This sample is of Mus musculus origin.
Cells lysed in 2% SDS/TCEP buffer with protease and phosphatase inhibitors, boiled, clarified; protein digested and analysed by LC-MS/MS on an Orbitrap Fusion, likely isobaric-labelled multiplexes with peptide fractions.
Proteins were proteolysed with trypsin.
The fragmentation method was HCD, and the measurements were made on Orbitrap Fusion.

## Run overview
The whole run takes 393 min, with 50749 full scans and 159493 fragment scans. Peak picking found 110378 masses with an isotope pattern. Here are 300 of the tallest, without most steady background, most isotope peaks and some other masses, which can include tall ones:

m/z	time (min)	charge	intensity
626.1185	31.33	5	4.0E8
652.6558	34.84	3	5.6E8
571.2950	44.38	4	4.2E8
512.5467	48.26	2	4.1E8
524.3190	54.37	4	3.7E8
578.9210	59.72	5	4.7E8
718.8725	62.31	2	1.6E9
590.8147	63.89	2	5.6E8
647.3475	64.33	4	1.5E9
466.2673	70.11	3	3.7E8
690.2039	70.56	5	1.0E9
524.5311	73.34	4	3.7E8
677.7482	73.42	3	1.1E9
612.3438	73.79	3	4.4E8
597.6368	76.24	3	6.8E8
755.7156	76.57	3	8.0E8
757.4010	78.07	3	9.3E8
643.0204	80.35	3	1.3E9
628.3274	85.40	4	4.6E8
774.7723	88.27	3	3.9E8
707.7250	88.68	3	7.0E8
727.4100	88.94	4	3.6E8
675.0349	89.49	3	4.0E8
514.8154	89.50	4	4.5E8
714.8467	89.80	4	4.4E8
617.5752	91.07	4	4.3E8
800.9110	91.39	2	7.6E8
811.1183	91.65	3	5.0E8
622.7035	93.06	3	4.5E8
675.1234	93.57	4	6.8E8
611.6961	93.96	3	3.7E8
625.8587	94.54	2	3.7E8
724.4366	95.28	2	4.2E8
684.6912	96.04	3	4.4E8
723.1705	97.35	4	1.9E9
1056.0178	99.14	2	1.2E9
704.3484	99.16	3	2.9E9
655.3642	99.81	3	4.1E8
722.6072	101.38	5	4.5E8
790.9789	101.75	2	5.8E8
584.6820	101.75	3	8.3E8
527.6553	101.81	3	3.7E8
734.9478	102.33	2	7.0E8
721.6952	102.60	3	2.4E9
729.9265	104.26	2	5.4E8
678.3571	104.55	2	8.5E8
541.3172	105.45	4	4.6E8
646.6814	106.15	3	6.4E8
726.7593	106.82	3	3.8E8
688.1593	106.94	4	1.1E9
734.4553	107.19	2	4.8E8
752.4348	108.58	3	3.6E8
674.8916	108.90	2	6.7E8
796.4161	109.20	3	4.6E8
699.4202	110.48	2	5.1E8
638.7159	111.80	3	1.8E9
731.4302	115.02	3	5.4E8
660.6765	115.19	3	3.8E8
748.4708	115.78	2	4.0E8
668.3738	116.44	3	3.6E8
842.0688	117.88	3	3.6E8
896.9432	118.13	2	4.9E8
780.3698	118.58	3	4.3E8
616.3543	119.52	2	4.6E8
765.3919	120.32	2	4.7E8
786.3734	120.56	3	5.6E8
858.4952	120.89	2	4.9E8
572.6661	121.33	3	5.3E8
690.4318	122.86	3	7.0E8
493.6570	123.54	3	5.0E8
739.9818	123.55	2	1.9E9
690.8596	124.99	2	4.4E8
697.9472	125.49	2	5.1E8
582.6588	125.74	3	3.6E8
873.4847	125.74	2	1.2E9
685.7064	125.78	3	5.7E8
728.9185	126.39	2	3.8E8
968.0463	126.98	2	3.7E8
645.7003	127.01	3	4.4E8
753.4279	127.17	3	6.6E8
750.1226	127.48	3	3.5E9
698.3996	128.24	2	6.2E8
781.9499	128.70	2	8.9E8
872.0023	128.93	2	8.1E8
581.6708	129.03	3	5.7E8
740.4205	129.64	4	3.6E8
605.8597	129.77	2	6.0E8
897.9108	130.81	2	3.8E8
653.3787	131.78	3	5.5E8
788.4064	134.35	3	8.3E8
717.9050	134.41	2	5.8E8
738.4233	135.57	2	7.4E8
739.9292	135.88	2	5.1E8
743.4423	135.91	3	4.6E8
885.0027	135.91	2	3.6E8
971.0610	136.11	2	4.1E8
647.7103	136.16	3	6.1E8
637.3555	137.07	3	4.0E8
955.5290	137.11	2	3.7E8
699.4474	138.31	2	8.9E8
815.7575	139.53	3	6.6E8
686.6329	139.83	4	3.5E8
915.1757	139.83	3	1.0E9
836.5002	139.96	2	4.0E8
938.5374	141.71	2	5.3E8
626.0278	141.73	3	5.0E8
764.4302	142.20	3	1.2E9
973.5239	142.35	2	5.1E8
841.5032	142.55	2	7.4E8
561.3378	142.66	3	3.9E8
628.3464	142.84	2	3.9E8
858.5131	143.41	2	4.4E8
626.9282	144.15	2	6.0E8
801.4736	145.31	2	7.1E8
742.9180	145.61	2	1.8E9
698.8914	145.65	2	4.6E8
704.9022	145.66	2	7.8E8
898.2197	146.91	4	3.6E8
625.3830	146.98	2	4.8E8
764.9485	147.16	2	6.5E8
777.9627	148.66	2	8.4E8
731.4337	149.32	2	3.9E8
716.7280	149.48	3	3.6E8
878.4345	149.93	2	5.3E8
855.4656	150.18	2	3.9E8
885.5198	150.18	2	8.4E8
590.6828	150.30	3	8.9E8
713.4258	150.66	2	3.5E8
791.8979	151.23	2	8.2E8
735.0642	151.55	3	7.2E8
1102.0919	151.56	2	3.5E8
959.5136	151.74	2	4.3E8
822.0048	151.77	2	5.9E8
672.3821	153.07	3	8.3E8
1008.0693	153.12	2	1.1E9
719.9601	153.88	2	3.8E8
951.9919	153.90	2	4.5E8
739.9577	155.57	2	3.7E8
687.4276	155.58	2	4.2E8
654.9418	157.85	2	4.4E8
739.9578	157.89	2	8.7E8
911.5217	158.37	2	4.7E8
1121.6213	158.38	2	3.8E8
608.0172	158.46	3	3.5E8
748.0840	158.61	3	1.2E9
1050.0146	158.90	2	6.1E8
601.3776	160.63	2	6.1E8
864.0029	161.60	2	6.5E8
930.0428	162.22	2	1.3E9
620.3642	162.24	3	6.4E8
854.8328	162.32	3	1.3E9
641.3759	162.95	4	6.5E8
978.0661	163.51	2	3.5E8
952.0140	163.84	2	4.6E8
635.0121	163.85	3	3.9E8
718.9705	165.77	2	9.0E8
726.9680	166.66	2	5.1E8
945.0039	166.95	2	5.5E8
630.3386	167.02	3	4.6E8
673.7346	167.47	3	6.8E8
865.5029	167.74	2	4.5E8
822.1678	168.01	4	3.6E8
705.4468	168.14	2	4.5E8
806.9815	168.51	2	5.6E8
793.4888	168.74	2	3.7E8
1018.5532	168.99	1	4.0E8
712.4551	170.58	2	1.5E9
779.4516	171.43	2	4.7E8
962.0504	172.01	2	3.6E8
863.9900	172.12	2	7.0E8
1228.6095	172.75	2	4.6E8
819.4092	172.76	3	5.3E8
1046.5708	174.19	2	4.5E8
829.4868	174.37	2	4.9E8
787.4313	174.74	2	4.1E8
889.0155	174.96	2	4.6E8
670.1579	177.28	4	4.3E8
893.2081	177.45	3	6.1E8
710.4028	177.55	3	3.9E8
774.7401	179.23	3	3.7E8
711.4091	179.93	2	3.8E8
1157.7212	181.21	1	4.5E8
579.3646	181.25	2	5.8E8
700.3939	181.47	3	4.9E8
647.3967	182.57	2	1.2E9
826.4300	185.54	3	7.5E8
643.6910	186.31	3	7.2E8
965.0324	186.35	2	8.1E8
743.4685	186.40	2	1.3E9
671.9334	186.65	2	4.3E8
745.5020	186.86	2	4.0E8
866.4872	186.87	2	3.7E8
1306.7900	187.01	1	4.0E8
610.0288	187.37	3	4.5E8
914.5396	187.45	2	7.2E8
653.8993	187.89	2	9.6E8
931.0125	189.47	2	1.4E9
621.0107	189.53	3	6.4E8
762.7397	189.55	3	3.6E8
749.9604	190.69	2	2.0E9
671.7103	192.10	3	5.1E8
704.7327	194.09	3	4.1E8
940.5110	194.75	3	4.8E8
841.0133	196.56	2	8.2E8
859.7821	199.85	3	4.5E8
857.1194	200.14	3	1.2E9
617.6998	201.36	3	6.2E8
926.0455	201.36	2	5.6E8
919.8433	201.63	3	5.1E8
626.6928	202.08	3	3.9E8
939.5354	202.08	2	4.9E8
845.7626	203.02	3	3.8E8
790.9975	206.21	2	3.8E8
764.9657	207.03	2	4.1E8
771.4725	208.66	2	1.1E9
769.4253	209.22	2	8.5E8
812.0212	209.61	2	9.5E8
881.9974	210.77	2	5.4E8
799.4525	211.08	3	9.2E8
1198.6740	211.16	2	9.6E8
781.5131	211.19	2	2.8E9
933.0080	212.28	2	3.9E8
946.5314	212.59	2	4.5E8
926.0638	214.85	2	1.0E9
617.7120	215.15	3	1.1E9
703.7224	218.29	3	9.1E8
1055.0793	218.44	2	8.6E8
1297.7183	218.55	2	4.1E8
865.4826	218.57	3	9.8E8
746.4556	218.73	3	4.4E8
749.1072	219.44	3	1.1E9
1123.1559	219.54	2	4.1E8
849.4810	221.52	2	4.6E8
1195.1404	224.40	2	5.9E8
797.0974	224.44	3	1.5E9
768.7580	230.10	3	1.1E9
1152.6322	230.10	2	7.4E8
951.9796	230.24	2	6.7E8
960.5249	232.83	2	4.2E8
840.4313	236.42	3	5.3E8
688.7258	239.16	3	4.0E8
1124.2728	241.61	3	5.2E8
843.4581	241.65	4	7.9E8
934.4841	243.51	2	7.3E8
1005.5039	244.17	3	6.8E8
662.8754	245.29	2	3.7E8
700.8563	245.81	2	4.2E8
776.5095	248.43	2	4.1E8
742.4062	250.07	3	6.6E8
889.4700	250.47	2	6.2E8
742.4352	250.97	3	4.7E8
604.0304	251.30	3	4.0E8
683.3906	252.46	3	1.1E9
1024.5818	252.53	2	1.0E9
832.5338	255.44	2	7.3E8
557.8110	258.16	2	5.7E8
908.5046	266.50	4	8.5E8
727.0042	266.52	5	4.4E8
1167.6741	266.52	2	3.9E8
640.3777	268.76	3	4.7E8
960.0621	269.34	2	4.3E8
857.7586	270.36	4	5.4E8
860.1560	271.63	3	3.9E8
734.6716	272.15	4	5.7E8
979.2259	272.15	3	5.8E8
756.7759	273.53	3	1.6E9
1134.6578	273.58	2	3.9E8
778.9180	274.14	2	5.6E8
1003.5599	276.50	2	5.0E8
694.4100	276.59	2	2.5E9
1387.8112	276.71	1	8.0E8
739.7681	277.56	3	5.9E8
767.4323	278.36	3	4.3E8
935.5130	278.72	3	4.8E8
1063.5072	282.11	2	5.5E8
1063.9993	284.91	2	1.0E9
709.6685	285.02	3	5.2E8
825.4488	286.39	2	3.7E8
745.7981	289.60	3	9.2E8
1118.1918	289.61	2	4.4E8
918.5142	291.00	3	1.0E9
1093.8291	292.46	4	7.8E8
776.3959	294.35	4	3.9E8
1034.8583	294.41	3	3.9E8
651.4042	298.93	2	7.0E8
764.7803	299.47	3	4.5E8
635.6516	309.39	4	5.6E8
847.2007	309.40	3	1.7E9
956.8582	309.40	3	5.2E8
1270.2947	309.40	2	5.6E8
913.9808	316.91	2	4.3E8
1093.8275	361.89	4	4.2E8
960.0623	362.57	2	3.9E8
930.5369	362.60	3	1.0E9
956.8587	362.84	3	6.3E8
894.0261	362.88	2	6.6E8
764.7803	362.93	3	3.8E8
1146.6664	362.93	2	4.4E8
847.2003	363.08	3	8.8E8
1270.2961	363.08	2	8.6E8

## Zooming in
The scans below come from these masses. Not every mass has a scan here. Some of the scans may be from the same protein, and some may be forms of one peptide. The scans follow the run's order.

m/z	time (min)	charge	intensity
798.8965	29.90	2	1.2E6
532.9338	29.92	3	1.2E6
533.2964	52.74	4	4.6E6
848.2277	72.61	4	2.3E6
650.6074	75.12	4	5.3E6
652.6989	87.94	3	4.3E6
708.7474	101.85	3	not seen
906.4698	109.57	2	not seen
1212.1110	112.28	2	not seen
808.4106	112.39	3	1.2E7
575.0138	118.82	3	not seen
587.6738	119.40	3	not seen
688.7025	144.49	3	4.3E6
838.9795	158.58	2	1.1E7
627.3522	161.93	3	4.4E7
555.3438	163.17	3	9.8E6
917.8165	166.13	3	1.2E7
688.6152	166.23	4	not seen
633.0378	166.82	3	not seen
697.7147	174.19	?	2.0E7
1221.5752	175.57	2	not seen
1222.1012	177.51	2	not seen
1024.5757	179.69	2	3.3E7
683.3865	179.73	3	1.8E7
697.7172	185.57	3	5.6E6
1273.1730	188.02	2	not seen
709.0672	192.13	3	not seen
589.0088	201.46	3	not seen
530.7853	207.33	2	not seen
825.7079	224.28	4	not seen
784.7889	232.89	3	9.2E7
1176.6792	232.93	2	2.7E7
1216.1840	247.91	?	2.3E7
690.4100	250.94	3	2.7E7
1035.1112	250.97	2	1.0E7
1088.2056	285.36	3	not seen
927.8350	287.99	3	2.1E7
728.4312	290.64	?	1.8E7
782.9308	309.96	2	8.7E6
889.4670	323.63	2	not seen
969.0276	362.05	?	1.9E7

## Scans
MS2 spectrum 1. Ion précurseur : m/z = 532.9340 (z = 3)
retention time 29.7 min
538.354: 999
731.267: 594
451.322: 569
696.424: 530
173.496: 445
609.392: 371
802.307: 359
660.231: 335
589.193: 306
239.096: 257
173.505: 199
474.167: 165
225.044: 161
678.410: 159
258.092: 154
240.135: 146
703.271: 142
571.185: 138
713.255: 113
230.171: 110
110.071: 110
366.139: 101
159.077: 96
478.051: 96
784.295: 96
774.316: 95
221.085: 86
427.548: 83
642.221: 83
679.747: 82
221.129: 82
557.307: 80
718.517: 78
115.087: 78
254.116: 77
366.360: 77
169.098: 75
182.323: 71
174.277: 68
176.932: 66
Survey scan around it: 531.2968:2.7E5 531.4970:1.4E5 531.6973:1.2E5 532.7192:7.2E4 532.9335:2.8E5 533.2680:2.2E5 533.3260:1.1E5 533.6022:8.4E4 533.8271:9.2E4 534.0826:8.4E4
Candidate sequences:
  PC[+57.0215]SEDAAAVSASK[+304.2071] (0.99)
Ions assigned: 451.322 [y1], 538.354 [y2], 609.392 [y3], 696.424 [y4], 258.092 [b2], 474.167 [b4], 589.193 [b5], 660.231 [b6], 731.267 [b7], 802.307 [b8], 678.410 [y4-H2O], 571.185 [b5-H2O], 642.221 [b6-H2O], 713.255 [b7-H2O], 784.295 [b8-H2O], 703.271 [a7], 774.316 [a8], 159.077 [int SA]

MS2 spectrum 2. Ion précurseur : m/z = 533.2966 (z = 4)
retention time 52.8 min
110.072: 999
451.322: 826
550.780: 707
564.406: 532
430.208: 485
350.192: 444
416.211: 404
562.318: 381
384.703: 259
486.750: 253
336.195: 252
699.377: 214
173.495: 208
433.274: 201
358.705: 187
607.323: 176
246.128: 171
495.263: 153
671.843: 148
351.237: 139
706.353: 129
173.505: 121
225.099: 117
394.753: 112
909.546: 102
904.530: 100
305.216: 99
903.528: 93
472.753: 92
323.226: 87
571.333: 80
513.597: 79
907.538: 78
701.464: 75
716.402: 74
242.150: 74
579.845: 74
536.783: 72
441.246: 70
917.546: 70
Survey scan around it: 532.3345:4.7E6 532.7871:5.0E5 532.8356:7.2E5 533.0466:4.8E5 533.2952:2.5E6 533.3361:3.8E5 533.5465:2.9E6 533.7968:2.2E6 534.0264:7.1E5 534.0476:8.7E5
Candidate sequences:
  [+304.2071]-QEHC[+57.0215]IQLESHLK[+304.2071] (0.99)
Ions assigned: 451.322 [y1], 564.406 [y2], 701.464 [y3], 351.237 [y3++], 394.753 [y4++], 917.546 [y5], 579.845 [y7++], 716.402 [y9++], 358.705 [y9++++], 433.274 [b1], 562.318 [b2], 699.377 [b3], 350.192 [b3++], 430.208 [b4++], 486.750 [b5++], 550.780 [b6++], 607.323 [b7++], 671.843 [b8++], 571.333 [y7-NH3++], 706.353 [b9-H2O++], 225.099 [int SH], 242.150 [int IQ], 110.072 [immonium H], 305.216 [whole tag]

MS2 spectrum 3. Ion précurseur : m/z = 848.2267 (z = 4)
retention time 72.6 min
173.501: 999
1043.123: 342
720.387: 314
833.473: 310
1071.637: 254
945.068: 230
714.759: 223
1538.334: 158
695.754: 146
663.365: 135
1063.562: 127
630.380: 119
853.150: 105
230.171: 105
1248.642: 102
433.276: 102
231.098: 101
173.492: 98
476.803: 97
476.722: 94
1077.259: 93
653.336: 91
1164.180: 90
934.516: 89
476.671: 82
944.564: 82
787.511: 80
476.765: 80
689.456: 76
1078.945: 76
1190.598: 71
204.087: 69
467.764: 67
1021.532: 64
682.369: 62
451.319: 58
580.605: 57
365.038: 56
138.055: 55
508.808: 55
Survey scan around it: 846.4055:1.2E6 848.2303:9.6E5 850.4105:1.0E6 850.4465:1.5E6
Candidate sequences:
  [+304.2071]-QETGITEGQGPVGEEEEK[+304.2071]K[+304.2071]K[+304.2071] (0.99)
Ions assigned: 451.319 [y1], 787.511 [y5++], 945.068 [y8++], 630.380 [y8+++], 1043.123 [y10++], 695.754 [y10+++], 1071.637 [y11++], 714.759 [y11+++], 1164.180 [y13++], 853.150 [y15+++], 433.276 [b1], 663.365 [b3], 720.387 [b4], 833.473 [b5], 934.516 [b6], 1063.562 [b7], 1248.642 [b9], 231.098 [int ET]

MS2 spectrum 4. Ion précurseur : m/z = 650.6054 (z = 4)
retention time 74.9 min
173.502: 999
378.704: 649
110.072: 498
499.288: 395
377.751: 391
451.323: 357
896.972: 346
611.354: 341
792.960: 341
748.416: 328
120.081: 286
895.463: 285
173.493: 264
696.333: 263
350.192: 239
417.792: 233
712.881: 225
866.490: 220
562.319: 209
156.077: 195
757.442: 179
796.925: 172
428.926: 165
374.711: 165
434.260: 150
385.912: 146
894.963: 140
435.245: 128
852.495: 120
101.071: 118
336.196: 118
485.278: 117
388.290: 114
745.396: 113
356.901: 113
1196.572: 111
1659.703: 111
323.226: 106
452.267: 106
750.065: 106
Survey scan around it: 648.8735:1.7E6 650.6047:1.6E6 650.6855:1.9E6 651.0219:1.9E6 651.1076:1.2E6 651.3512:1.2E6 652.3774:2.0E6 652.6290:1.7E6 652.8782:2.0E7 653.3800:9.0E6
Candidate sequences:
  [+304.2071]-EQHGLQLQGEVSQLHC[+57.0215]K[+304.2071] (0.99)
Ions assigned: 451.323 [y1], 611.354 [y2], 748.416 [y3], 374.711 [y3++], 745.396 [y10++], 434.260 [b1], 562.319 [b2], 350.192 [b3++], 378.704 [b4++], 435.245 [b5++], 712.881 [b10++], 796.925 [b12-H2O++], 101.071 [immonium Q], 110.072 [immonium H]

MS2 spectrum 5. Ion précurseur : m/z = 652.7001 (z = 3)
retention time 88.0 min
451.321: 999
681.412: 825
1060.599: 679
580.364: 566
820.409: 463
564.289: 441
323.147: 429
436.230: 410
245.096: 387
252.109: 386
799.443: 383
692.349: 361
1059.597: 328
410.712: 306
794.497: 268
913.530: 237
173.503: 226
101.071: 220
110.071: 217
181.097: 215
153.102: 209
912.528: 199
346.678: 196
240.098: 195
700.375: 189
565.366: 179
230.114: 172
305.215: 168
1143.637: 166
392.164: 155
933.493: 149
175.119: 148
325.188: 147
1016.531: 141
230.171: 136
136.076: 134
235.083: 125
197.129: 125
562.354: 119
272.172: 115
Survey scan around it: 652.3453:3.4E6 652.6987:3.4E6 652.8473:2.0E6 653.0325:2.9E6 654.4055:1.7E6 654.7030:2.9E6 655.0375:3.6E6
Candidate sequences:
  NHALQQQLTQLTEK[+304.2071] (0.99)
Ions assigned: 451.321 [y1], 580.364 [y2], 681.412 [y3], 794.497 [y4], 252.109 [b2], 323.147 [b3], 436.230 [b4], 564.289 [b5], 692.349 [b6], 346.678 [b6++], 820.409 [b7], 410.712 [b7++], 933.493 [b8], 562.354 [y2-H2O], 912.528 [y13-H2O++], 235.083 [b2-NH3], 1016.531 [b9-H2O], 230.114 [int TQ], 101.071 [immonium Q], 110.071 [immonium H], 305.215 [whole tag]

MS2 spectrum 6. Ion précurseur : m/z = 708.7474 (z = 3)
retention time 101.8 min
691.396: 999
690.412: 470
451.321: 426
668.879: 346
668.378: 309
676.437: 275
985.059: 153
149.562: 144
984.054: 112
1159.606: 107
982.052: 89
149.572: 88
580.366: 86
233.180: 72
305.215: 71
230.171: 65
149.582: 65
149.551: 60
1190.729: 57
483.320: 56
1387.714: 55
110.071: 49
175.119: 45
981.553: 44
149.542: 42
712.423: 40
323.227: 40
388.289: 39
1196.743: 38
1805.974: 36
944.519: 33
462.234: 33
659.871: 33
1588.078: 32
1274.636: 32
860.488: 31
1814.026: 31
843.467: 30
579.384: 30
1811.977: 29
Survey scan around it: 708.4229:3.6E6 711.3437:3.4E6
Candidate sequences:
  [+304.2071]-K[+304.2071]LDNTTAAVQELGR (0.90)
Ions assigned: 175.119 [y1], 843.467 [y8], 944.519 [y9], 1159.606 [y11], 1274.636 [y12], 1387.714 [y13], 483.320 [b3++], 712.423 [b8++], 305.215 [whole tag]

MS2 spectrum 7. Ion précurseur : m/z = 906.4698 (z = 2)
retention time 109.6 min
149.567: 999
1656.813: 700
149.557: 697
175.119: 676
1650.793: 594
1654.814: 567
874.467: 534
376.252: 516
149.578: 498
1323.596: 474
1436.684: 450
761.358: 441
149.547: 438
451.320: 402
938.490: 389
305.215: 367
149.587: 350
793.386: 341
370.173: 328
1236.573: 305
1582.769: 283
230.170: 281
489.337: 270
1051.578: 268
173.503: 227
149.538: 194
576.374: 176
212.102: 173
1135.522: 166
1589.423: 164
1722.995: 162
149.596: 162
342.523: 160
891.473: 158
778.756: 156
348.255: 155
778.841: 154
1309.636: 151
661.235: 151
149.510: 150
Candidate sequences:
  [+304.2071]-AISTTC[+57.0215]IPNYPDR (0.99)
Ions assigned: 175.119 [y1], 761.358 [y6], 1135.522 [y9], 1236.573 [y10], 1323.596 [y11], 1436.684 [y12], 376.252 [b1], 489.337 [b2], 576.374 [b3], 938.490 [b6], 1051.578 [b7], 370.173 [y3-NH3], 348.255 [a1], 305.215 [whole tag]

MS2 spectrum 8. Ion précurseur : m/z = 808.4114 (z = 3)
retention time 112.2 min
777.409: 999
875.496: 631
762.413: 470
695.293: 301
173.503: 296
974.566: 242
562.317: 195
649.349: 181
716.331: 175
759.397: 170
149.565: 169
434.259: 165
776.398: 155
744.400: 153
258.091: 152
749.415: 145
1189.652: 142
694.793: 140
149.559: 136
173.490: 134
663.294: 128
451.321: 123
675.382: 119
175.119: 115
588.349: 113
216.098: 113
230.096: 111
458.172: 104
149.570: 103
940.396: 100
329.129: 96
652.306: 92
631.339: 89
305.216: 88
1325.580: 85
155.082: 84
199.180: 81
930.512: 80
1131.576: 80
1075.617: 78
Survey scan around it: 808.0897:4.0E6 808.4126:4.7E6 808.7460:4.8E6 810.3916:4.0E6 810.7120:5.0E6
Candidate sequences:
  [+304.2071]-EQSQPC[+57.0215]AENTVLSSGLTAAR (0.99)
Ions assigned: 175.119 [y1], 588.349 [y6], 675.382 [y7], 762.413 [y8], 875.496 [y9], 974.566 [y10], 1075.617 [y11], 1189.652 [y12], 434.259 [b1], 562.317 [b2], 649.349 [b3], 777.409 [b4], 744.400 [y8-H2O], 631.339 [b3-H2O], 759.397 [b4-H2O], 749.415 [a4], 216.098 [int QS], 230.096 [int PC[+57.0215]-CO], 258.091 [int PC[+57.0215]], 329.129 [int PC[+57.0215]A], 458.172 [int PC[+57.0215]AE], 305.216 [whole tag]

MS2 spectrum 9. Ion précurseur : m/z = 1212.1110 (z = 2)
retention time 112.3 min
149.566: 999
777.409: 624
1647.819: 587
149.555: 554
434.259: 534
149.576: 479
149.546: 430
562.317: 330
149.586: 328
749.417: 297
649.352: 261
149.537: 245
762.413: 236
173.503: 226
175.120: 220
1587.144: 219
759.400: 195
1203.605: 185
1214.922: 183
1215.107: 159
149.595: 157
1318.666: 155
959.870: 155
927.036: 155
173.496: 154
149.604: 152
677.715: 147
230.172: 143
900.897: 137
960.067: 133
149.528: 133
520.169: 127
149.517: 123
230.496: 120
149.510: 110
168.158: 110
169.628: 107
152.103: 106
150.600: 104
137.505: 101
Same neutral mass as scan 8, in a different charge state and at about the same time. Recurring here: that scan's b1, b2, b3, b4, y1 and y8.
Candidate sequences:
  [+304.2071]-EQSQPC[+57.0215]AENTVLSSGLTAAR (0.90)
Ions assigned: 175.120 [y1], 762.413 [y8], 434.259 [b1], 562.317 [b2], 649.352 [b3], 777.409 [b4], 759.400 [b4-H2O], 749.417 [a4], 1203.605 [prec-NH3++]

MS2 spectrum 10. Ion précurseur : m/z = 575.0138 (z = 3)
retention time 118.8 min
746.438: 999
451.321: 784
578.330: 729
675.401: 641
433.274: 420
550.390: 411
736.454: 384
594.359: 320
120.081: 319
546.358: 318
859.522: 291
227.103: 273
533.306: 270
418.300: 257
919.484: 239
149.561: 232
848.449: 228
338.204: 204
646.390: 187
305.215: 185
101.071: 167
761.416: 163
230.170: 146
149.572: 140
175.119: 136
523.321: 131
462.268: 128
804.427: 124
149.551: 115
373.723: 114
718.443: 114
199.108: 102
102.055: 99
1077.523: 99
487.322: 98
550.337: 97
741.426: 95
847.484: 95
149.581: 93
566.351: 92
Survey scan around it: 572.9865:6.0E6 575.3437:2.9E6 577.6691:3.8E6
Candidate sequences:
  [+304.2071]-QIEALQGEVK[+304.2071] (0.99)
Ions assigned: 451.321 [y1], 550.390 [y2], 736.454 [y4], 433.274 [b1], 546.358 [b2], 675.401 [b3], 746.438 [b4], 859.522 [b5], 718.443 [y4-H2O], 847.484 [y5-NH3], 101.071 [immonium Q], 102.055 [immonium E], 305.215 [whole tag]

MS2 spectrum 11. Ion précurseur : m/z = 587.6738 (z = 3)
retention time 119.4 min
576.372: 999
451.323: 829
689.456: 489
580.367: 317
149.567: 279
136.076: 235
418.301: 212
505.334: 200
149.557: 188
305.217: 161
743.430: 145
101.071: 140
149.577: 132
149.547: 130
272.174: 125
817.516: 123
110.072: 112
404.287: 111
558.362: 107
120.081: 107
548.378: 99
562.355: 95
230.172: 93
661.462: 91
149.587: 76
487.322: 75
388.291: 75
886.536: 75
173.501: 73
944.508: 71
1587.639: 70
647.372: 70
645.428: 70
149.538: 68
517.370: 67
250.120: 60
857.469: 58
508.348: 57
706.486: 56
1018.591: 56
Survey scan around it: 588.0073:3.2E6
Candidate sequences:
  [+304.2071]-LSALQSNYEK[+304.2071] (0.99)
Ions assigned: 451.323 [y1], 580.367 [y2], 743.430 [y3], 857.469 [y4], 944.508 [y5], 418.301 [b1], 505.334 [b2], 576.372 [b3], 689.456 [b4], 817.516 [b5], 1018.591 [b7], 562.355 [y2-H2O], 487.322 [b2-H2O], 558.362 [b3-H2O], 886.536 [b6-H2O], 548.378 [a3], 661.462 [a4], 101.071 [immonium Q], 136.076 [immonium Y], 305.217 [whole tag]

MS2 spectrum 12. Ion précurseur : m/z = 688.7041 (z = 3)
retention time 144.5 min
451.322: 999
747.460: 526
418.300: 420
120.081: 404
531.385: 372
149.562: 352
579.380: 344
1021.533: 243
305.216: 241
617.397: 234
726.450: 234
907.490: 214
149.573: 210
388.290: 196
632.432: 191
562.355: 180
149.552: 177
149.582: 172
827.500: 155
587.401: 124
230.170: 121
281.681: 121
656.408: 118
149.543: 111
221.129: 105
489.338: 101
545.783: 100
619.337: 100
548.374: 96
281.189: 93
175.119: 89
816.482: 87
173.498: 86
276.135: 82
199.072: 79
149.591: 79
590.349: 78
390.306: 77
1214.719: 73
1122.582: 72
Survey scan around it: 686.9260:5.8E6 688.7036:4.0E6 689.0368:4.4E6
Candidate sequences:
  [+304.2071]-LLTDC[+57.0215]NSETFQK[+304.2071] (0.99)
Ions assigned: 451.322 [y1], 579.380 [y2], 726.450 [y3], 827.500 [y4], 418.300 [b1], 531.385 [b2], 632.432 [b3], 747.460 [b4], 907.490 [b5], 1021.533 [b6], 562.355 [y2-NH3], 281.681 [y2-NH3++], 390.306 [a1], 276.135 [int FQ], 120.081 [immonium F], 305.216 [whole tag]

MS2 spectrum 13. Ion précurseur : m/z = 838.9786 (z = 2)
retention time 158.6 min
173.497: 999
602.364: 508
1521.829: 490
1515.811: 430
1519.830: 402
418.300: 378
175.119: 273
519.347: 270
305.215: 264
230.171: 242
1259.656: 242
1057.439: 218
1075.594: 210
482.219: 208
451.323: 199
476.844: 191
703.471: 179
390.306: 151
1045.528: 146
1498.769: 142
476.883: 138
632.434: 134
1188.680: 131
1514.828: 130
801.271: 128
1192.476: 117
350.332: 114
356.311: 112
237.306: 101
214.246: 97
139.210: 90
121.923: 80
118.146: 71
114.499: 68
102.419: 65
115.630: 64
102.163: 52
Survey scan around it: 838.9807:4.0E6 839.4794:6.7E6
Candidate sequences:
  [+304.2071]-LTLAQEDLISNR (0.99)
Ions assigned: 175.119 [y1], 602.364 [y5], 1045.528 [y9], 1259.656 [y11], 418.300 [b1], 519.347 [b2], 632.434 [b3], 703.471 [b4], 1075.594 [b7], 1188.680 [b8], 390.306 [a1], 305.215 [whole tag]

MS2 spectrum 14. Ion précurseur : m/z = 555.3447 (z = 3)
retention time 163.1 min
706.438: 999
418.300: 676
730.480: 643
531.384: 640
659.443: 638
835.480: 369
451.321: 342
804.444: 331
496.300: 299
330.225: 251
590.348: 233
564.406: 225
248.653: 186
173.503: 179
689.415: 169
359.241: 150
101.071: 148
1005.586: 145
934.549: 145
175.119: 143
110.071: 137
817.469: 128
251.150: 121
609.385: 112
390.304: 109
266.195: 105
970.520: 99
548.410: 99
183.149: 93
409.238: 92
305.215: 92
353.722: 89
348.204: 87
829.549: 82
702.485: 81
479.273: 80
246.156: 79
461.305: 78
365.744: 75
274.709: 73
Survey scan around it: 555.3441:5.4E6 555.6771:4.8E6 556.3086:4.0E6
Candidate sequences:
  [+304.2071]-LLQAVEPIHLAR (0.99)
Ions assigned: 175.119 [y1], 246.156 [y2], 359.241 [y3], 496.300 [y4], 248.653 [y4++], 609.385 [y5], 706.438 [y6], 353.722 [y6++], 835.480 [y7], 934.549 [y8], 1005.586 [y9], 418.300 [b1], 531.384 [b2], 659.443 [b3], 730.480 [b4], 829.549 [b5], 479.273 [y4-NH3], 689.415 [y6-NH3], 817.469 [y7-H2O], 409.238 [y7-H2O++], 390.304 [a1], 702.485 [a4], 251.150 [int IH], 348.204 [int PIH], 101.071 [immonium Q], 110.071 [immonium H], 305.215 [whole tag]

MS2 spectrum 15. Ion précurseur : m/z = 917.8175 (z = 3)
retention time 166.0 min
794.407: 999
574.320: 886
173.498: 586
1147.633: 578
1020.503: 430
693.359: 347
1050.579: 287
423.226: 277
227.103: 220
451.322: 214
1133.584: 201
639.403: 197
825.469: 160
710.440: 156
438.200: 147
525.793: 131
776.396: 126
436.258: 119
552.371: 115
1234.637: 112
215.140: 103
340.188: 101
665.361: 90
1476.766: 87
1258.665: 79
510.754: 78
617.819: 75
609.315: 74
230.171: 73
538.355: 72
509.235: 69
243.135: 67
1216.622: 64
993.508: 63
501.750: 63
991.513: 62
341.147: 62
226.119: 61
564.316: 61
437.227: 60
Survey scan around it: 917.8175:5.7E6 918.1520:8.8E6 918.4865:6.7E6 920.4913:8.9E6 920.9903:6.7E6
Candidate sequences:
  [+304.2071]-MAGETPELTLEQPPQDASTK[+304.2071] (0.99)
Ions assigned: 451.322 [y1], 552.371 [y2], 639.403 [y3], 710.440 [y4], 825.469 [y5], 1050.579 [y7], 525.793 [y7++], 1147.633 [y8], 574.320 [y8++], 436.258 [b1], 564.316 [b3], 693.359 [b4], 794.407 [b5], 1020.503 [b7], 1133.584 [b8], 1234.637 [b9], 1476.766 [b11], 1258.665 [y9-NH3], 776.396 [b5-H2O], 1216.622 [b9-H2O], 665.361 [a4], 215.140 [int LT], 226.119 [int QP], 227.103 [int PE], 243.135 [int EL], 340.188 [int PEL], 341.147 [int PQD], 438.200 [int PPQD], 509.235 [int PPQDA]

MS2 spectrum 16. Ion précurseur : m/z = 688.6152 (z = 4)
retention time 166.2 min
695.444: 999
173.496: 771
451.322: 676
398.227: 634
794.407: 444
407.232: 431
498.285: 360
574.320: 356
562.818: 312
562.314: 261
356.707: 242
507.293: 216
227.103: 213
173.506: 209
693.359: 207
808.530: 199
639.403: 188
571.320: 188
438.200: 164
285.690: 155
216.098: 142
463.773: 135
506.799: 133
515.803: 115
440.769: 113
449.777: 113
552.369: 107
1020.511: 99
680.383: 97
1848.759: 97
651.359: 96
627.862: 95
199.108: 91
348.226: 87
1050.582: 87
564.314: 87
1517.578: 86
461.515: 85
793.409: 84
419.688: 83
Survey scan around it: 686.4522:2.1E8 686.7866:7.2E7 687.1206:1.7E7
The same neutral mass as scan 15, at another charge and at about the same time. Recurring here: scan 15's b4, b5, b7, y1, y2, y3, y7 and y8++.
Candidate sequences:
  [+304.2071]-MAGETPELTLEQPPQDASTK[+304.2071] (0.99)
Ions assigned: 451.322 [y1], 552.369 [y2], 639.403 [y3], 1050.582 [y7], 574.320 [y8++], 507.293 [b2], 564.314 [b3], 693.359 [b4], 794.407 [b5], 1020.511 [b7], 438.200 [int PPQD]

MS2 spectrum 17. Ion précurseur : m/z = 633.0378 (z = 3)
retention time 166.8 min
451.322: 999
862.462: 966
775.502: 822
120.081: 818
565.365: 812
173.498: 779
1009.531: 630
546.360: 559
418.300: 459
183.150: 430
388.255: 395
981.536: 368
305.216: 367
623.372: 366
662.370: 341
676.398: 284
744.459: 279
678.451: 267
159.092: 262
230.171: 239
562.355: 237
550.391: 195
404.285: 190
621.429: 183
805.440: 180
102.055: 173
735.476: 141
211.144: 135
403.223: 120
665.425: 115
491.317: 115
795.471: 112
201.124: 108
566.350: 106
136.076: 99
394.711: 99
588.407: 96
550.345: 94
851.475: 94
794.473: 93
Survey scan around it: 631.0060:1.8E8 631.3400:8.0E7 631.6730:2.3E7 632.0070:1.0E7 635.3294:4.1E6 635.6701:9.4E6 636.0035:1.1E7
Candidate sequences:
  [+304.2071]-VSANEGFIPINK[+304.2071] (0.99)
Ions assigned: 451.322 [y1], 565.365 [y2], 678.451 [y3], 775.502 [y4], 388.255 [y4++], 404.285 [b1], 491.317 [b2], 562.355 [b3], 676.398 [b4], 805.440 [b5], 862.462 [b6], 1009.531 [b7], 981.536 [a7], 183.150 [int IP-CO], 211.144 [int IP], 102.055 [immonium E], 120.081 [immonium F], 305.216 [whole tag]

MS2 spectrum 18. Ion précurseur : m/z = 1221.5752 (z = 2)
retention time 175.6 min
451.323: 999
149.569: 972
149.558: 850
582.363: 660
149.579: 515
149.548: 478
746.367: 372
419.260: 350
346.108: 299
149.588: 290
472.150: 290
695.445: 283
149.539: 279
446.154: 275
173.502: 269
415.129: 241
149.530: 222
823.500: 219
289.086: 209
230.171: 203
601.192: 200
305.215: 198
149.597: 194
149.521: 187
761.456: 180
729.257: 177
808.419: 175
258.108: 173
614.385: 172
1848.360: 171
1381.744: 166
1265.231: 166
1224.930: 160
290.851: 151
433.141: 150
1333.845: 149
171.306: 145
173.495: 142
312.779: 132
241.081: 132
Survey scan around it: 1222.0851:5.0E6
Candidate sequences:
  [+42.0106]-MDGSGEQLGSGGPTSSEQIMK[+304.2071] (0.90)
Ions assigned: 451.323 [y1], 582.363 [y2], 695.445 [y3], 823.500 [y4], 1381.744 [y10], 289.086 [b2], 346.108 [b3], 433.141 [b4], 415.129 [b4-H2O], 472.150 [b5-H2O], 601.192 [b6-H2O], 729.257 [b7-H2O], 305.215 [whole tag]

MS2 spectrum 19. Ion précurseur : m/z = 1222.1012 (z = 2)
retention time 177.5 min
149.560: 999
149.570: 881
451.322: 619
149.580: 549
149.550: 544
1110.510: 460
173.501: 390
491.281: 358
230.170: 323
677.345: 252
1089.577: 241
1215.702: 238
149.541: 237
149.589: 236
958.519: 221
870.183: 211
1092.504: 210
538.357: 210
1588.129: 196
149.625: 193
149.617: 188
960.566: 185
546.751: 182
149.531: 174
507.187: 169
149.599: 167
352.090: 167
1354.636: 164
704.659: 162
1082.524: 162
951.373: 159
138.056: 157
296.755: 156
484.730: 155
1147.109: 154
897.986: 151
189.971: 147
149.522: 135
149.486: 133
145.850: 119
Candidate sequences:
  [+304.2071]-ADGESC[+57.0215]SVLMMYQESK[+304.2071] (0.90)
Ions assigned: 451.322 [y1], 538.357 [y2], 958.519 [y5], 491.281 [b2], 677.345 [b4], 1110.510 [b8], 1354.636 [b10], 1092.504 [b8-H2O]

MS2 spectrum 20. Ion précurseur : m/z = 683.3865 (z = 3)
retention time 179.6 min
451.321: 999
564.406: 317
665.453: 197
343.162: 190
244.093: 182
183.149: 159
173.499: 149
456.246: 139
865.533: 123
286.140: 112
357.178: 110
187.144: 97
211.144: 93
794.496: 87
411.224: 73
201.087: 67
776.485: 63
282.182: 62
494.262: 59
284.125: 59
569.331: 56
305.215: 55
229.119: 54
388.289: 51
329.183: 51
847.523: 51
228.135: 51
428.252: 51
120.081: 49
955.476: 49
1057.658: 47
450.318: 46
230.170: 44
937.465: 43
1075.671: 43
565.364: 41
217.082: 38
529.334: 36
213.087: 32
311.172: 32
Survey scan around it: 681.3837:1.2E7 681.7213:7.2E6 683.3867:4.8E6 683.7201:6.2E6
Candidate sequences:
  IDGAVISESTPIAETIK[+304.2071] (0.99)
Ions assigned: 451.321 [y1], 564.406 [y2], 665.453 [y3], 794.496 [y4], 865.533 [y5], 1075.671 [y7], 229.119 [b2], 286.140 [b3], 357.178 [b4], 456.246 [b5], 569.331 [b6], 776.485 [y4-H2O], 847.523 [y5-H2O], 1057.658 [y7-H2O], 529.334 [y7-H2O++], 955.476 [b10-H2O], 329.183 [a4], 428.252 [a5], 183.149 [int PI-CO], 201.087 [int AE], 211.144 [int PI], 217.082 [int SE], 228.135 [int GAV], 244.093 [int DGA], 282.182 [int PIA], 343.162 [int DGAV], 411.224 [int PIAE], 305.215 [whole tag]

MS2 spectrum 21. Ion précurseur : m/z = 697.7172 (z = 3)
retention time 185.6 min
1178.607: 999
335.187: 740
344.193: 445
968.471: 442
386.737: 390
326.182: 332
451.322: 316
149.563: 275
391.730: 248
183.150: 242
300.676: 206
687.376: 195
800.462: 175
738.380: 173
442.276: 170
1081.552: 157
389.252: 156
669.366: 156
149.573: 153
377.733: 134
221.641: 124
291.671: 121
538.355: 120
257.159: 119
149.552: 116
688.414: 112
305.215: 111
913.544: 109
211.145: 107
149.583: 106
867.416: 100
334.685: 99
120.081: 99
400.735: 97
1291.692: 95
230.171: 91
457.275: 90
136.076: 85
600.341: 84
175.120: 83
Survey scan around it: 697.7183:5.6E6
Candidate sequences:
  [+304.2071]-HASSILPITEFSDITR (0.99)
Ions assigned: 175.120 [y1], 389.252 [y3], 738.380 [y6], 867.416 [y7], 968.471 [y8], 1081.552 [y9], 1178.607 [y10], 1291.692 [y11], 442.276 [b1], 221.641 [b1++], 257.159 [b2++], 600.341 [b3], 300.676 [b3++], 687.376 [b4], 344.193 [b4++], 800.462 [b5], 400.735 [b5++], 913.544 [b6], 457.275 [b6++], 291.671 [b3-H2O++], 669.366 [b4-H2O], 335.187 [b4-H2O++], 391.730 [b5-H2O++], 183.150 [int LP-CO], 211.145 [int LP], 120.081 [immonium F], 305.215 [whole tag]

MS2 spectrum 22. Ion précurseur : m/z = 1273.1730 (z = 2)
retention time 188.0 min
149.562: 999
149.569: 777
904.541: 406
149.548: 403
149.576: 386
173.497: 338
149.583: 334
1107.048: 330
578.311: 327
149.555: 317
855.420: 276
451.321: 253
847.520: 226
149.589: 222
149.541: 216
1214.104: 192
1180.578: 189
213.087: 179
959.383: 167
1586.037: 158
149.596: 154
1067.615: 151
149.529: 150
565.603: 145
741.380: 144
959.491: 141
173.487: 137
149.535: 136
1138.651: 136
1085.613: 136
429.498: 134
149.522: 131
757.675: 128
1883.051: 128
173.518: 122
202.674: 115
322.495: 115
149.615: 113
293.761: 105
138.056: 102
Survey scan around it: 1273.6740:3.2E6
Candidate sequences: not identified

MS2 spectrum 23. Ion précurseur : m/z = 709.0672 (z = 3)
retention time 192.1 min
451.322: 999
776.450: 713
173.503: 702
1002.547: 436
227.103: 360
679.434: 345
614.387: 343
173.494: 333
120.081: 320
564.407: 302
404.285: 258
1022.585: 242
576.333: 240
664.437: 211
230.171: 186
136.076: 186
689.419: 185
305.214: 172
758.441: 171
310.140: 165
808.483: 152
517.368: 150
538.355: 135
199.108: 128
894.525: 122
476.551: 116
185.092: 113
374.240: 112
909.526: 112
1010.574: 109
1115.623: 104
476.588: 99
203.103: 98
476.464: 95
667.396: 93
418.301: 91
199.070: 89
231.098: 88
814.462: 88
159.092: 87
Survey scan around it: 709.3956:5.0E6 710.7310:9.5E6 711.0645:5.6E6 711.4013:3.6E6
Candidate sequences:
  [+304.2071]-VGDLSPEITTEDIK[+304.2071] (0.99)
Ions assigned: 451.322 [y1], 564.407 [y2], 679.434 [y3], 808.483 [y4], 909.526 [y5], 1010.574 [y6], 404.285 [b1], 576.333 [b3], 689.419 [b4], 776.450 [b5], 1002.547 [b7], 1115.623 [b8], 758.441 [b5-H2O], 185.092 [int SP], 199.108 [int PE-CO], 203.103 [int TT], 227.103 [int PE], 231.098 [int TE], 305.214 [whole tag]

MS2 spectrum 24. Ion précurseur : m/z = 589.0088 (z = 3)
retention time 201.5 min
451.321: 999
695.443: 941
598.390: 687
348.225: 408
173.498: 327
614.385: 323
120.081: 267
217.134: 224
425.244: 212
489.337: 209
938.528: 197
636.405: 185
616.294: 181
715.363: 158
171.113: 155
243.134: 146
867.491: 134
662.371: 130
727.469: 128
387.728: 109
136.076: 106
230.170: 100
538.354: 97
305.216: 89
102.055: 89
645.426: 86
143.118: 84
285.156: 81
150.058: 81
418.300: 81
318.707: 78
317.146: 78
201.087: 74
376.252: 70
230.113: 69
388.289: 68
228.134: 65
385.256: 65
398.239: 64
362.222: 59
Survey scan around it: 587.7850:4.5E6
Candidate sequences:
  VAESTQVLELPFK[+304.2071] (0.99)
Ions assigned: 451.321 [y1], 598.390 [y2], 695.443 [y3], 348.225 [y3++], 171.113 [b2], 616.294 [b6], 715.363 [b7], 143.118 [a2], 201.087 [int AE], 228.134 [int QV], 230.113 [int TQ], 243.134 [int LE], 317.146 [int STQ], 102.055 [immonium E], 120.081 [immonium F], 305.216 [whole tag]

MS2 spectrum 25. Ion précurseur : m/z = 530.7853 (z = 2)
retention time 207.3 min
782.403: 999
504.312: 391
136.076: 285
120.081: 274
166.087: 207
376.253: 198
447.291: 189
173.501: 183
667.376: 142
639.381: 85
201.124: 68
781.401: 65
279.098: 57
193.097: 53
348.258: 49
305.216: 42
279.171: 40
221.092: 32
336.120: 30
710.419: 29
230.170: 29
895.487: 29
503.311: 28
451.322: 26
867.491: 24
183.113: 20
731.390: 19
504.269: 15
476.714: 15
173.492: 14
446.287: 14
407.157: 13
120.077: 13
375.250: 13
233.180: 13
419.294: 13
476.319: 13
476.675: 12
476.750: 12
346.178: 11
Candidate sequences:
  [+304.2071]-AAGYDLF (0.98)
Ions assigned: 166.087 [y1], 279.171 [y2], 376.253 [b1], 447.291 [b2], 504.312 [b3], 667.376 [b4], 782.403 [b5], 895.487 [b6], 348.258 [a1], 419.294 [a2], 476.319 [a3], 639.381 [a4], 867.491 [a6], 193.097 [int GY-CO], 221.092 [int GY], 279.098 [int YD], 336.120 [int GYD], 407.157 [int AGYD], 120.081 [immonium F], 136.076 [immonium Y], 305.216 [whole tag]

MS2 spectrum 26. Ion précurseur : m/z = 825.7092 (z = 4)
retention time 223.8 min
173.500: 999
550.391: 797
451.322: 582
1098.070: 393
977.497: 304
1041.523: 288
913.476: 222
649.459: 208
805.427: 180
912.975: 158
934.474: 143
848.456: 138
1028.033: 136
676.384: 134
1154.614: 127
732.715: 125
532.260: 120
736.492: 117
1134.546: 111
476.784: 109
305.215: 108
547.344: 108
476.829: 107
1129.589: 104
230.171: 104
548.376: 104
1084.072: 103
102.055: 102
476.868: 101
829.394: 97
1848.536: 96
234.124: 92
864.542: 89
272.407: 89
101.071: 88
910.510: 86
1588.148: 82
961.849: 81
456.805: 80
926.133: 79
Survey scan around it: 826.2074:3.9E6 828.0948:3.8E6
Candidate sequences:
  [+304.2071]-ELEEEEAEK[+304.2071]EEQLLQQSVVK[+304.2071] (0.99)
Ions assigned: 451.322 [y1], 550.391 [y2], 649.459 [y3], 736.492 [y4], 864.542 [y5], 547.344 [b2], 676.384 [b3], 805.427 [b4], 934.474 [b5], 1134.546 [b7], 848.456 [b9++], 912.975 [b10++], 977.497 [b11++], 1041.523 [b12++], 1098.070 [b13++], 1154.614 [b14++], 101.071 [immonium Q], 102.055 [immonium E], 305.215 [whole tag], 913.476 [b10++ iso1]

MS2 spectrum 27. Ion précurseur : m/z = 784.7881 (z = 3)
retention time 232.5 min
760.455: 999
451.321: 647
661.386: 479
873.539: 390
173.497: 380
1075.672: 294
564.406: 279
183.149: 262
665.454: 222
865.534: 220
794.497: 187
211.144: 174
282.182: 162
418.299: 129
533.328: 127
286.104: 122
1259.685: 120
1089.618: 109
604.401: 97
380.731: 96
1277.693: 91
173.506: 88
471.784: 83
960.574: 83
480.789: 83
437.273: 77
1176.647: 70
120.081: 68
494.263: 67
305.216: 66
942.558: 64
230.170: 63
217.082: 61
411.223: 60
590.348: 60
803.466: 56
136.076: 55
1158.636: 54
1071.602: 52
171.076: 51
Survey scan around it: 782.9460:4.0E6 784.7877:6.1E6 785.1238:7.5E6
Compared with scan 20, this peptide measures about 304.20 Da heavier. Shared peaks include that scan's y1, y2, y3, y4, y5 and y7. Moved by the same mass: scan 20's b2 to 533.328, b3 to 590.348, b4 to 661.386, b5 to 760.455, b6 to 873.539.
Candidate sequences:
  [+304.2071]-IDGAVISESTPIAETIK[+304.2071] (0.99)
Ions assigned: 451.321 [y1], 564.406 [y2], 665.454 [y3], 794.497 [y4], 865.534 [y5], 1075.672 [y7], 418.299 [b1], 533.328 [b2], 590.348 [b3], 661.386 [b4], 760.455 [b5], 873.539 [b6], 960.574 [b7], 1089.618 [b8], 1176.647 [b9], 1277.693 [b10], 942.558 [b7-H2O], 1071.602 [b8-H2O], 1158.636 [b9-H2O], 1259.685 [b10-H2O], 183.149 [int PI-CO], 211.144 [int PI], 217.082 [int SE], 282.182 [int PIA], 411.223 [int PIAE], 305.216 [whole tag]

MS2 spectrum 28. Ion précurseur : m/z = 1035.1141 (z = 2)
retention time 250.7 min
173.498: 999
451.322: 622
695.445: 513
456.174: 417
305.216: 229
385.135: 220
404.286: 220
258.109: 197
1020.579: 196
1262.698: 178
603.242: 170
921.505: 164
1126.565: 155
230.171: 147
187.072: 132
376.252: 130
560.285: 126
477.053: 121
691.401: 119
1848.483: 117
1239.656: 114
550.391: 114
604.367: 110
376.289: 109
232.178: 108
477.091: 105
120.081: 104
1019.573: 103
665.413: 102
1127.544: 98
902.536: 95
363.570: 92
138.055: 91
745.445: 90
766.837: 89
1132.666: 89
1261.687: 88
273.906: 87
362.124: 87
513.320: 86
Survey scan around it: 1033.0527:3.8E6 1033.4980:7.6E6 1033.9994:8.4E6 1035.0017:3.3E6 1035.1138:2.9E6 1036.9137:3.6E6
Relative to scan 24, this peptide measures about 304.21 Da heavier. Shared peaks include scan 24's y1 and y3. Shifted by that mass: that scan's b7 to 1019.573.
Candidate sequences:
  [+304.2071]-VAESTQVLELPFK[+304.2071] (0.99)
Ions assigned: 451.322 [y1], 695.445 [y3], 404.286 [b1], 604.367 [b3], 691.401 [b4], 1019.573 [b7], 1132.666 [b8], 1261.687 [b9], 376.289 [a1], 120.081 [immonium F], 305.216 [whole tag]

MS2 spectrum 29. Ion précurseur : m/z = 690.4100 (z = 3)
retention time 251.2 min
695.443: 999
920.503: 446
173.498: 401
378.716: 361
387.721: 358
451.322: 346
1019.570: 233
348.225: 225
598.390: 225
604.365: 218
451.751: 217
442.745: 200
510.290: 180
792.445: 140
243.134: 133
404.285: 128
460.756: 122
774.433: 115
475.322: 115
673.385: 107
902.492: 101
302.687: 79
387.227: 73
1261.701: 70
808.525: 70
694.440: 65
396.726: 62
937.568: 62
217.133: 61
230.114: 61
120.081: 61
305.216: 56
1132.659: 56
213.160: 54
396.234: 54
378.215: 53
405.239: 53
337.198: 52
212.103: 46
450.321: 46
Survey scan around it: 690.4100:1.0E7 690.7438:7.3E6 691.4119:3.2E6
Same neutral mass as scan 28, at another charge. Recurring here: scan 28's b1, b3, b7, b8, b9, y1 and y3.
Candidate sequences:
  [+304.2071]-VAESTQVLELPFK[+304.2071] (0.99)
Ions assigned: 451.322 [y1], 598.390 [y2], 695.443 [y3], 348.225 [y3++], 808.525 [y4], 937.568 [y5], 404.285 [b1], 475.322 [b2], 604.365 [b3], 792.445 [b5], 920.503 [b6], 1019.570 [b7], 1132.659 [b8], 1261.701 [b9], 673.385 [b4-H2O], 774.433 [b5-H2O], 902.492 [b6-H2O], 212.103 [int TQ-H2O], 213.160 [int VL], 230.114 [int TQ], 243.134 [int LE], 120.081 [immonium F], 305.216 [whole tag]

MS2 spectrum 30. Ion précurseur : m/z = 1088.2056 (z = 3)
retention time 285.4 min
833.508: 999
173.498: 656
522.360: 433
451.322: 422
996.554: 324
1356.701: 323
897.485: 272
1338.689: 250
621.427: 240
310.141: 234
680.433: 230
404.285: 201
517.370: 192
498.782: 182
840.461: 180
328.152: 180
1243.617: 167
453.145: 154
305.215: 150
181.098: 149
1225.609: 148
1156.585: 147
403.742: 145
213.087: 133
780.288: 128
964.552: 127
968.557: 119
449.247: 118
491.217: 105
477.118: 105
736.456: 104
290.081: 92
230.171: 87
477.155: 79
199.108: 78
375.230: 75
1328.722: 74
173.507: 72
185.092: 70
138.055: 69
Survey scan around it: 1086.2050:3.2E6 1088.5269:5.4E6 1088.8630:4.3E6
Candidate sequences:
  [+304.2071]-VLYC[+57.0215]GVC[+57.0215]SLPTEYC[+57.0215]EYMPDVAK[+304.2071] (0.90)
Ions assigned: 451.322 [y1], 522.360 [y2], 621.427 [y3], 736.456 [y4], 833.508 [y5], 964.552 [y6], 404.285 [b1], 517.370 [b2], 680.433 [b3], 840.461 [b4], 897.485 [b5], 996.554 [b6], 1156.585 [b7], 1243.617 [b8], 1356.701 [b9], 1225.609 [b8-H2O], 1338.689 [b9-H2O], 968.557 [a6], 181.098 [int PT-H2O], 185.092 [int PD-CO], 199.108 [int PT], 213.087 [int PD], 290.081 [int C[+57.0215]E], 310.141 [int PTE-H2O], 328.152 [int PTE], 453.145 [int EYC[+57.0215]], 491.217 [int PTEY], 780.288 [int PTEYC[+57.0215]E], 305.215 [whole tag]

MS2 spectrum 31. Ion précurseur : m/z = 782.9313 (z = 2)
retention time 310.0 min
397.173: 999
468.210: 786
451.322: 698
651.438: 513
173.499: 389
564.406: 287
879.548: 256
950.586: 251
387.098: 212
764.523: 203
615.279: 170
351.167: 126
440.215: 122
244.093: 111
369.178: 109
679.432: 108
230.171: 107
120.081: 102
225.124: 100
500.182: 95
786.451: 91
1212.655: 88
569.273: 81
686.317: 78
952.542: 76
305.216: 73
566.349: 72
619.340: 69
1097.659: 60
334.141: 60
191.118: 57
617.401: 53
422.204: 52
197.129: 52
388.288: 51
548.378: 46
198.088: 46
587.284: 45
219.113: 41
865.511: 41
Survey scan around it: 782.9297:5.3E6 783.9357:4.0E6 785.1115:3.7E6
Candidate sequences: no peptide assigned

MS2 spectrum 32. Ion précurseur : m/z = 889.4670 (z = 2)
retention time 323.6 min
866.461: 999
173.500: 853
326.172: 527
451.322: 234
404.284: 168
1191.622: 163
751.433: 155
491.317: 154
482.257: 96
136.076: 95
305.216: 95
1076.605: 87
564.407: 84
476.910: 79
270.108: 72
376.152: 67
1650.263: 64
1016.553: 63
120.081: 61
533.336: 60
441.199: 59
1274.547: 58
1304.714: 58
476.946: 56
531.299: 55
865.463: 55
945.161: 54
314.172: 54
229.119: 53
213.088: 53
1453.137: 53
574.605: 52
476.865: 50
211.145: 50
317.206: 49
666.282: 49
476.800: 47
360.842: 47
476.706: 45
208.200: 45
Candidate sequences:
  [+304.2071]-VSPYDPLDLQMVP (0.90)
Ions assigned: 404.284 [b1], 491.317 [b2], 751.433 [b4], 866.461 [b5], 1076.605 [b7], 1191.622 [b8], 1304.714 [b9], 326.172 [int DPL], 376.152 [int PYD], 441.199 [int DPLD], 136.076 [immonium Y], 305.216 [whole tag]

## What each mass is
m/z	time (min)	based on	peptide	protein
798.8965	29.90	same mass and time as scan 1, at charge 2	PC[+57.0215]SEDAAAVSASK[+304.2071]	Dut
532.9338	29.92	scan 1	PC[+57.0215]SEDAAAVSASK[+304.2071]	Dut
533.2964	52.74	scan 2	[+304.2071]-QEHC[+57.0215]IQLESHLK[+304.2071]	Eea1
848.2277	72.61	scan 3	[+304.2071]-QETGITEGQGPVGEEEEK[+304.2071]K[+304.2071]K[+304.2071]	Denr
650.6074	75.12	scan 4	[+304.2071]-EQHGLQLQGEVSQLHC[+57.0215]K[+304.2071]	Eea1
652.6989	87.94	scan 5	NHALQQQLTQLTEK[+304.2071]	Eea1
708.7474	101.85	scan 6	[+304.2071]-K[+304.2071]LDNTTAAVQELGR	Eea1
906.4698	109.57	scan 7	[+304.2071]-AISTTC[+57.0215]IPNYPDR	Pdcl3
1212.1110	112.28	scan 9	[+304.2071]-EQSQPC[+57.0215]AENTVLSSGLTAAR	Csnk2a2
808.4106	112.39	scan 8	[+304.2071]-EQSQPC[+57.0215]AENTVLSSGLTAAR	Csnk2a2
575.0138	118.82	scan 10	[+304.2071]-QIEALQGEVK[+304.2071]	Eea1
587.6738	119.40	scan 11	[+304.2071]-LSALQSNYEK[+304.2071]	Eea1
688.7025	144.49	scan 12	[+304.2071]-LLTDC[+57.0215]NSETFQK[+304.2071]	Vps53
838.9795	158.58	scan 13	[+304.2071]-LTLAQEDLISNR	Eea1
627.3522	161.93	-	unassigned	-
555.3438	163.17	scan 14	[+304.2071]-LLQAVEPIHLAR	Psmd5
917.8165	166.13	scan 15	[+304.2071]-MAGETPELTLEQPPQDASTK[+304.2071]	Bax
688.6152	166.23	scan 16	[+304.2071]-MAGETPELTLEQPPQDASTK[+304.2071]	Bax
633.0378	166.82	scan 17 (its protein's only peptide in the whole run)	[+304.2071]-VSANEGFIPINK[+304.2071]	Hgsnat (rests on one peptide)
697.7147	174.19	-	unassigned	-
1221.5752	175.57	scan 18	[+42.0106]-MDGSGEQLGSGGPTSSEQIMK[+304.2071]	Bax
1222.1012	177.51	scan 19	[+304.2071]-ADGESC[+57.0215]SVLMMYQESK[+304.2071]	SERPINC1 of Bos taurus, a contaminant
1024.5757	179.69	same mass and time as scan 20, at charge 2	IDGAVISESTPIAETIK[+304.2071]	Tmpo
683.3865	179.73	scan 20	IDGAVISESTPIAETIK[+304.2071]	Tmpo
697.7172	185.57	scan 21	[+304.2071]-HASSILPITEFSDITR	Tmpo
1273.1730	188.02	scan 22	unassigned	-
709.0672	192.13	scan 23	[+304.2071]-VGDLSPEITTEDIK[+304.2071]	Tial1 (or a close relative)
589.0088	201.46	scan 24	VAESTQVLELPFK[+304.2071]	SERPINC1 of Bos taurus, a contaminant
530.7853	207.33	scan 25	[+304.2071]-AAGYDLF	Dut
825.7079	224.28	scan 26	[+304.2071]-ELEEEEAEK[+304.2071]EEQLLQQSVVK[+304.2071]	Pdcl3
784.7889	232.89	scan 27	[+304.2071]-IDGAVISESTPIAETIK[+304.2071]	Tmpo
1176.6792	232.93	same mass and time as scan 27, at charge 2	[+304.2071]-IDGAVISESTPIAETIK[+304.2071]	Tmpo
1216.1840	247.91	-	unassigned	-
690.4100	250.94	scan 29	[+304.2071]-VAESTQVLELPFK[+304.2071]	SERPINC1 of Bos taurus, a contaminant
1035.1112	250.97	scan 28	[+304.2071]-VAESTQVLELPFK[+304.2071]	SERPINC1 of Bos taurus, a contaminant
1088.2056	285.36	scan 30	[+304.2071]-VLYC[+57.0215]GVC[+57.0215]SLPTEYC[+57.0215]EYMPDVAK[+304.2071]	Denr
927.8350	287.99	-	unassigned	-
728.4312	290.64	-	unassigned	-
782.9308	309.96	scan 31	unassigned	-
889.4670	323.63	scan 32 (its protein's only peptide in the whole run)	[+304.2071]-VSPYDPLDLQMVP	Vrk3 (rests on one peptide)
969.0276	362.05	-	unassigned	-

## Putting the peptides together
- Scans 1 and 25: 2 peptides of Deoxyuridine 5'-triphosphate nucleotidohydrolase (Dut, Q9CQ43). These scans cover residues 2-14 and 43-49 of its 162 residues.
- Scans 2, 4, 5, 6, 10, 11 and 13: 7 peptides of Early endosome antigen 1 (Eea1, Q8BL66). These scans cover residues 406-422, 570-583, 701-712, 974-983, 1014-1023, 1056-1067 and 1319-1332 of its 1411 residues.
- Scans 3 and 30: 2 peptides of Density-regulated protein (Denr, Q9CQJ6). These scans cover residues 31-52 and 76-95 of its 198 residues.
- Scans 7 and 26: 2 peptides of Phosducin-like protein 3 (Pdcl3, Q8BVF2). These scans cover residues 28-47 and 150-162 of its 240 residues.
- Scans 15, 16 and 18: 2 peptides of Apoptosis regulator BAX (Bax, Q07813). These scans cover residues 1-21 and 38-57 of its 192 residues.
- Scans 19, 24, 28 and 29: 2 peptides of Antithrombin-III (SERPINC1, P41361, Bos taurus), a common contaminant. These scans cover residues 275-290 and 296-308 of its 465 residues.
- Scans 20, 21 and 27: 2 peptides of Lamina-associated polypeptide 2, isoforms beta/delta/epsilon/gamma (Tmpo, Q61029). These scans cover residues 269-285 and 303-318 of its 452 residues.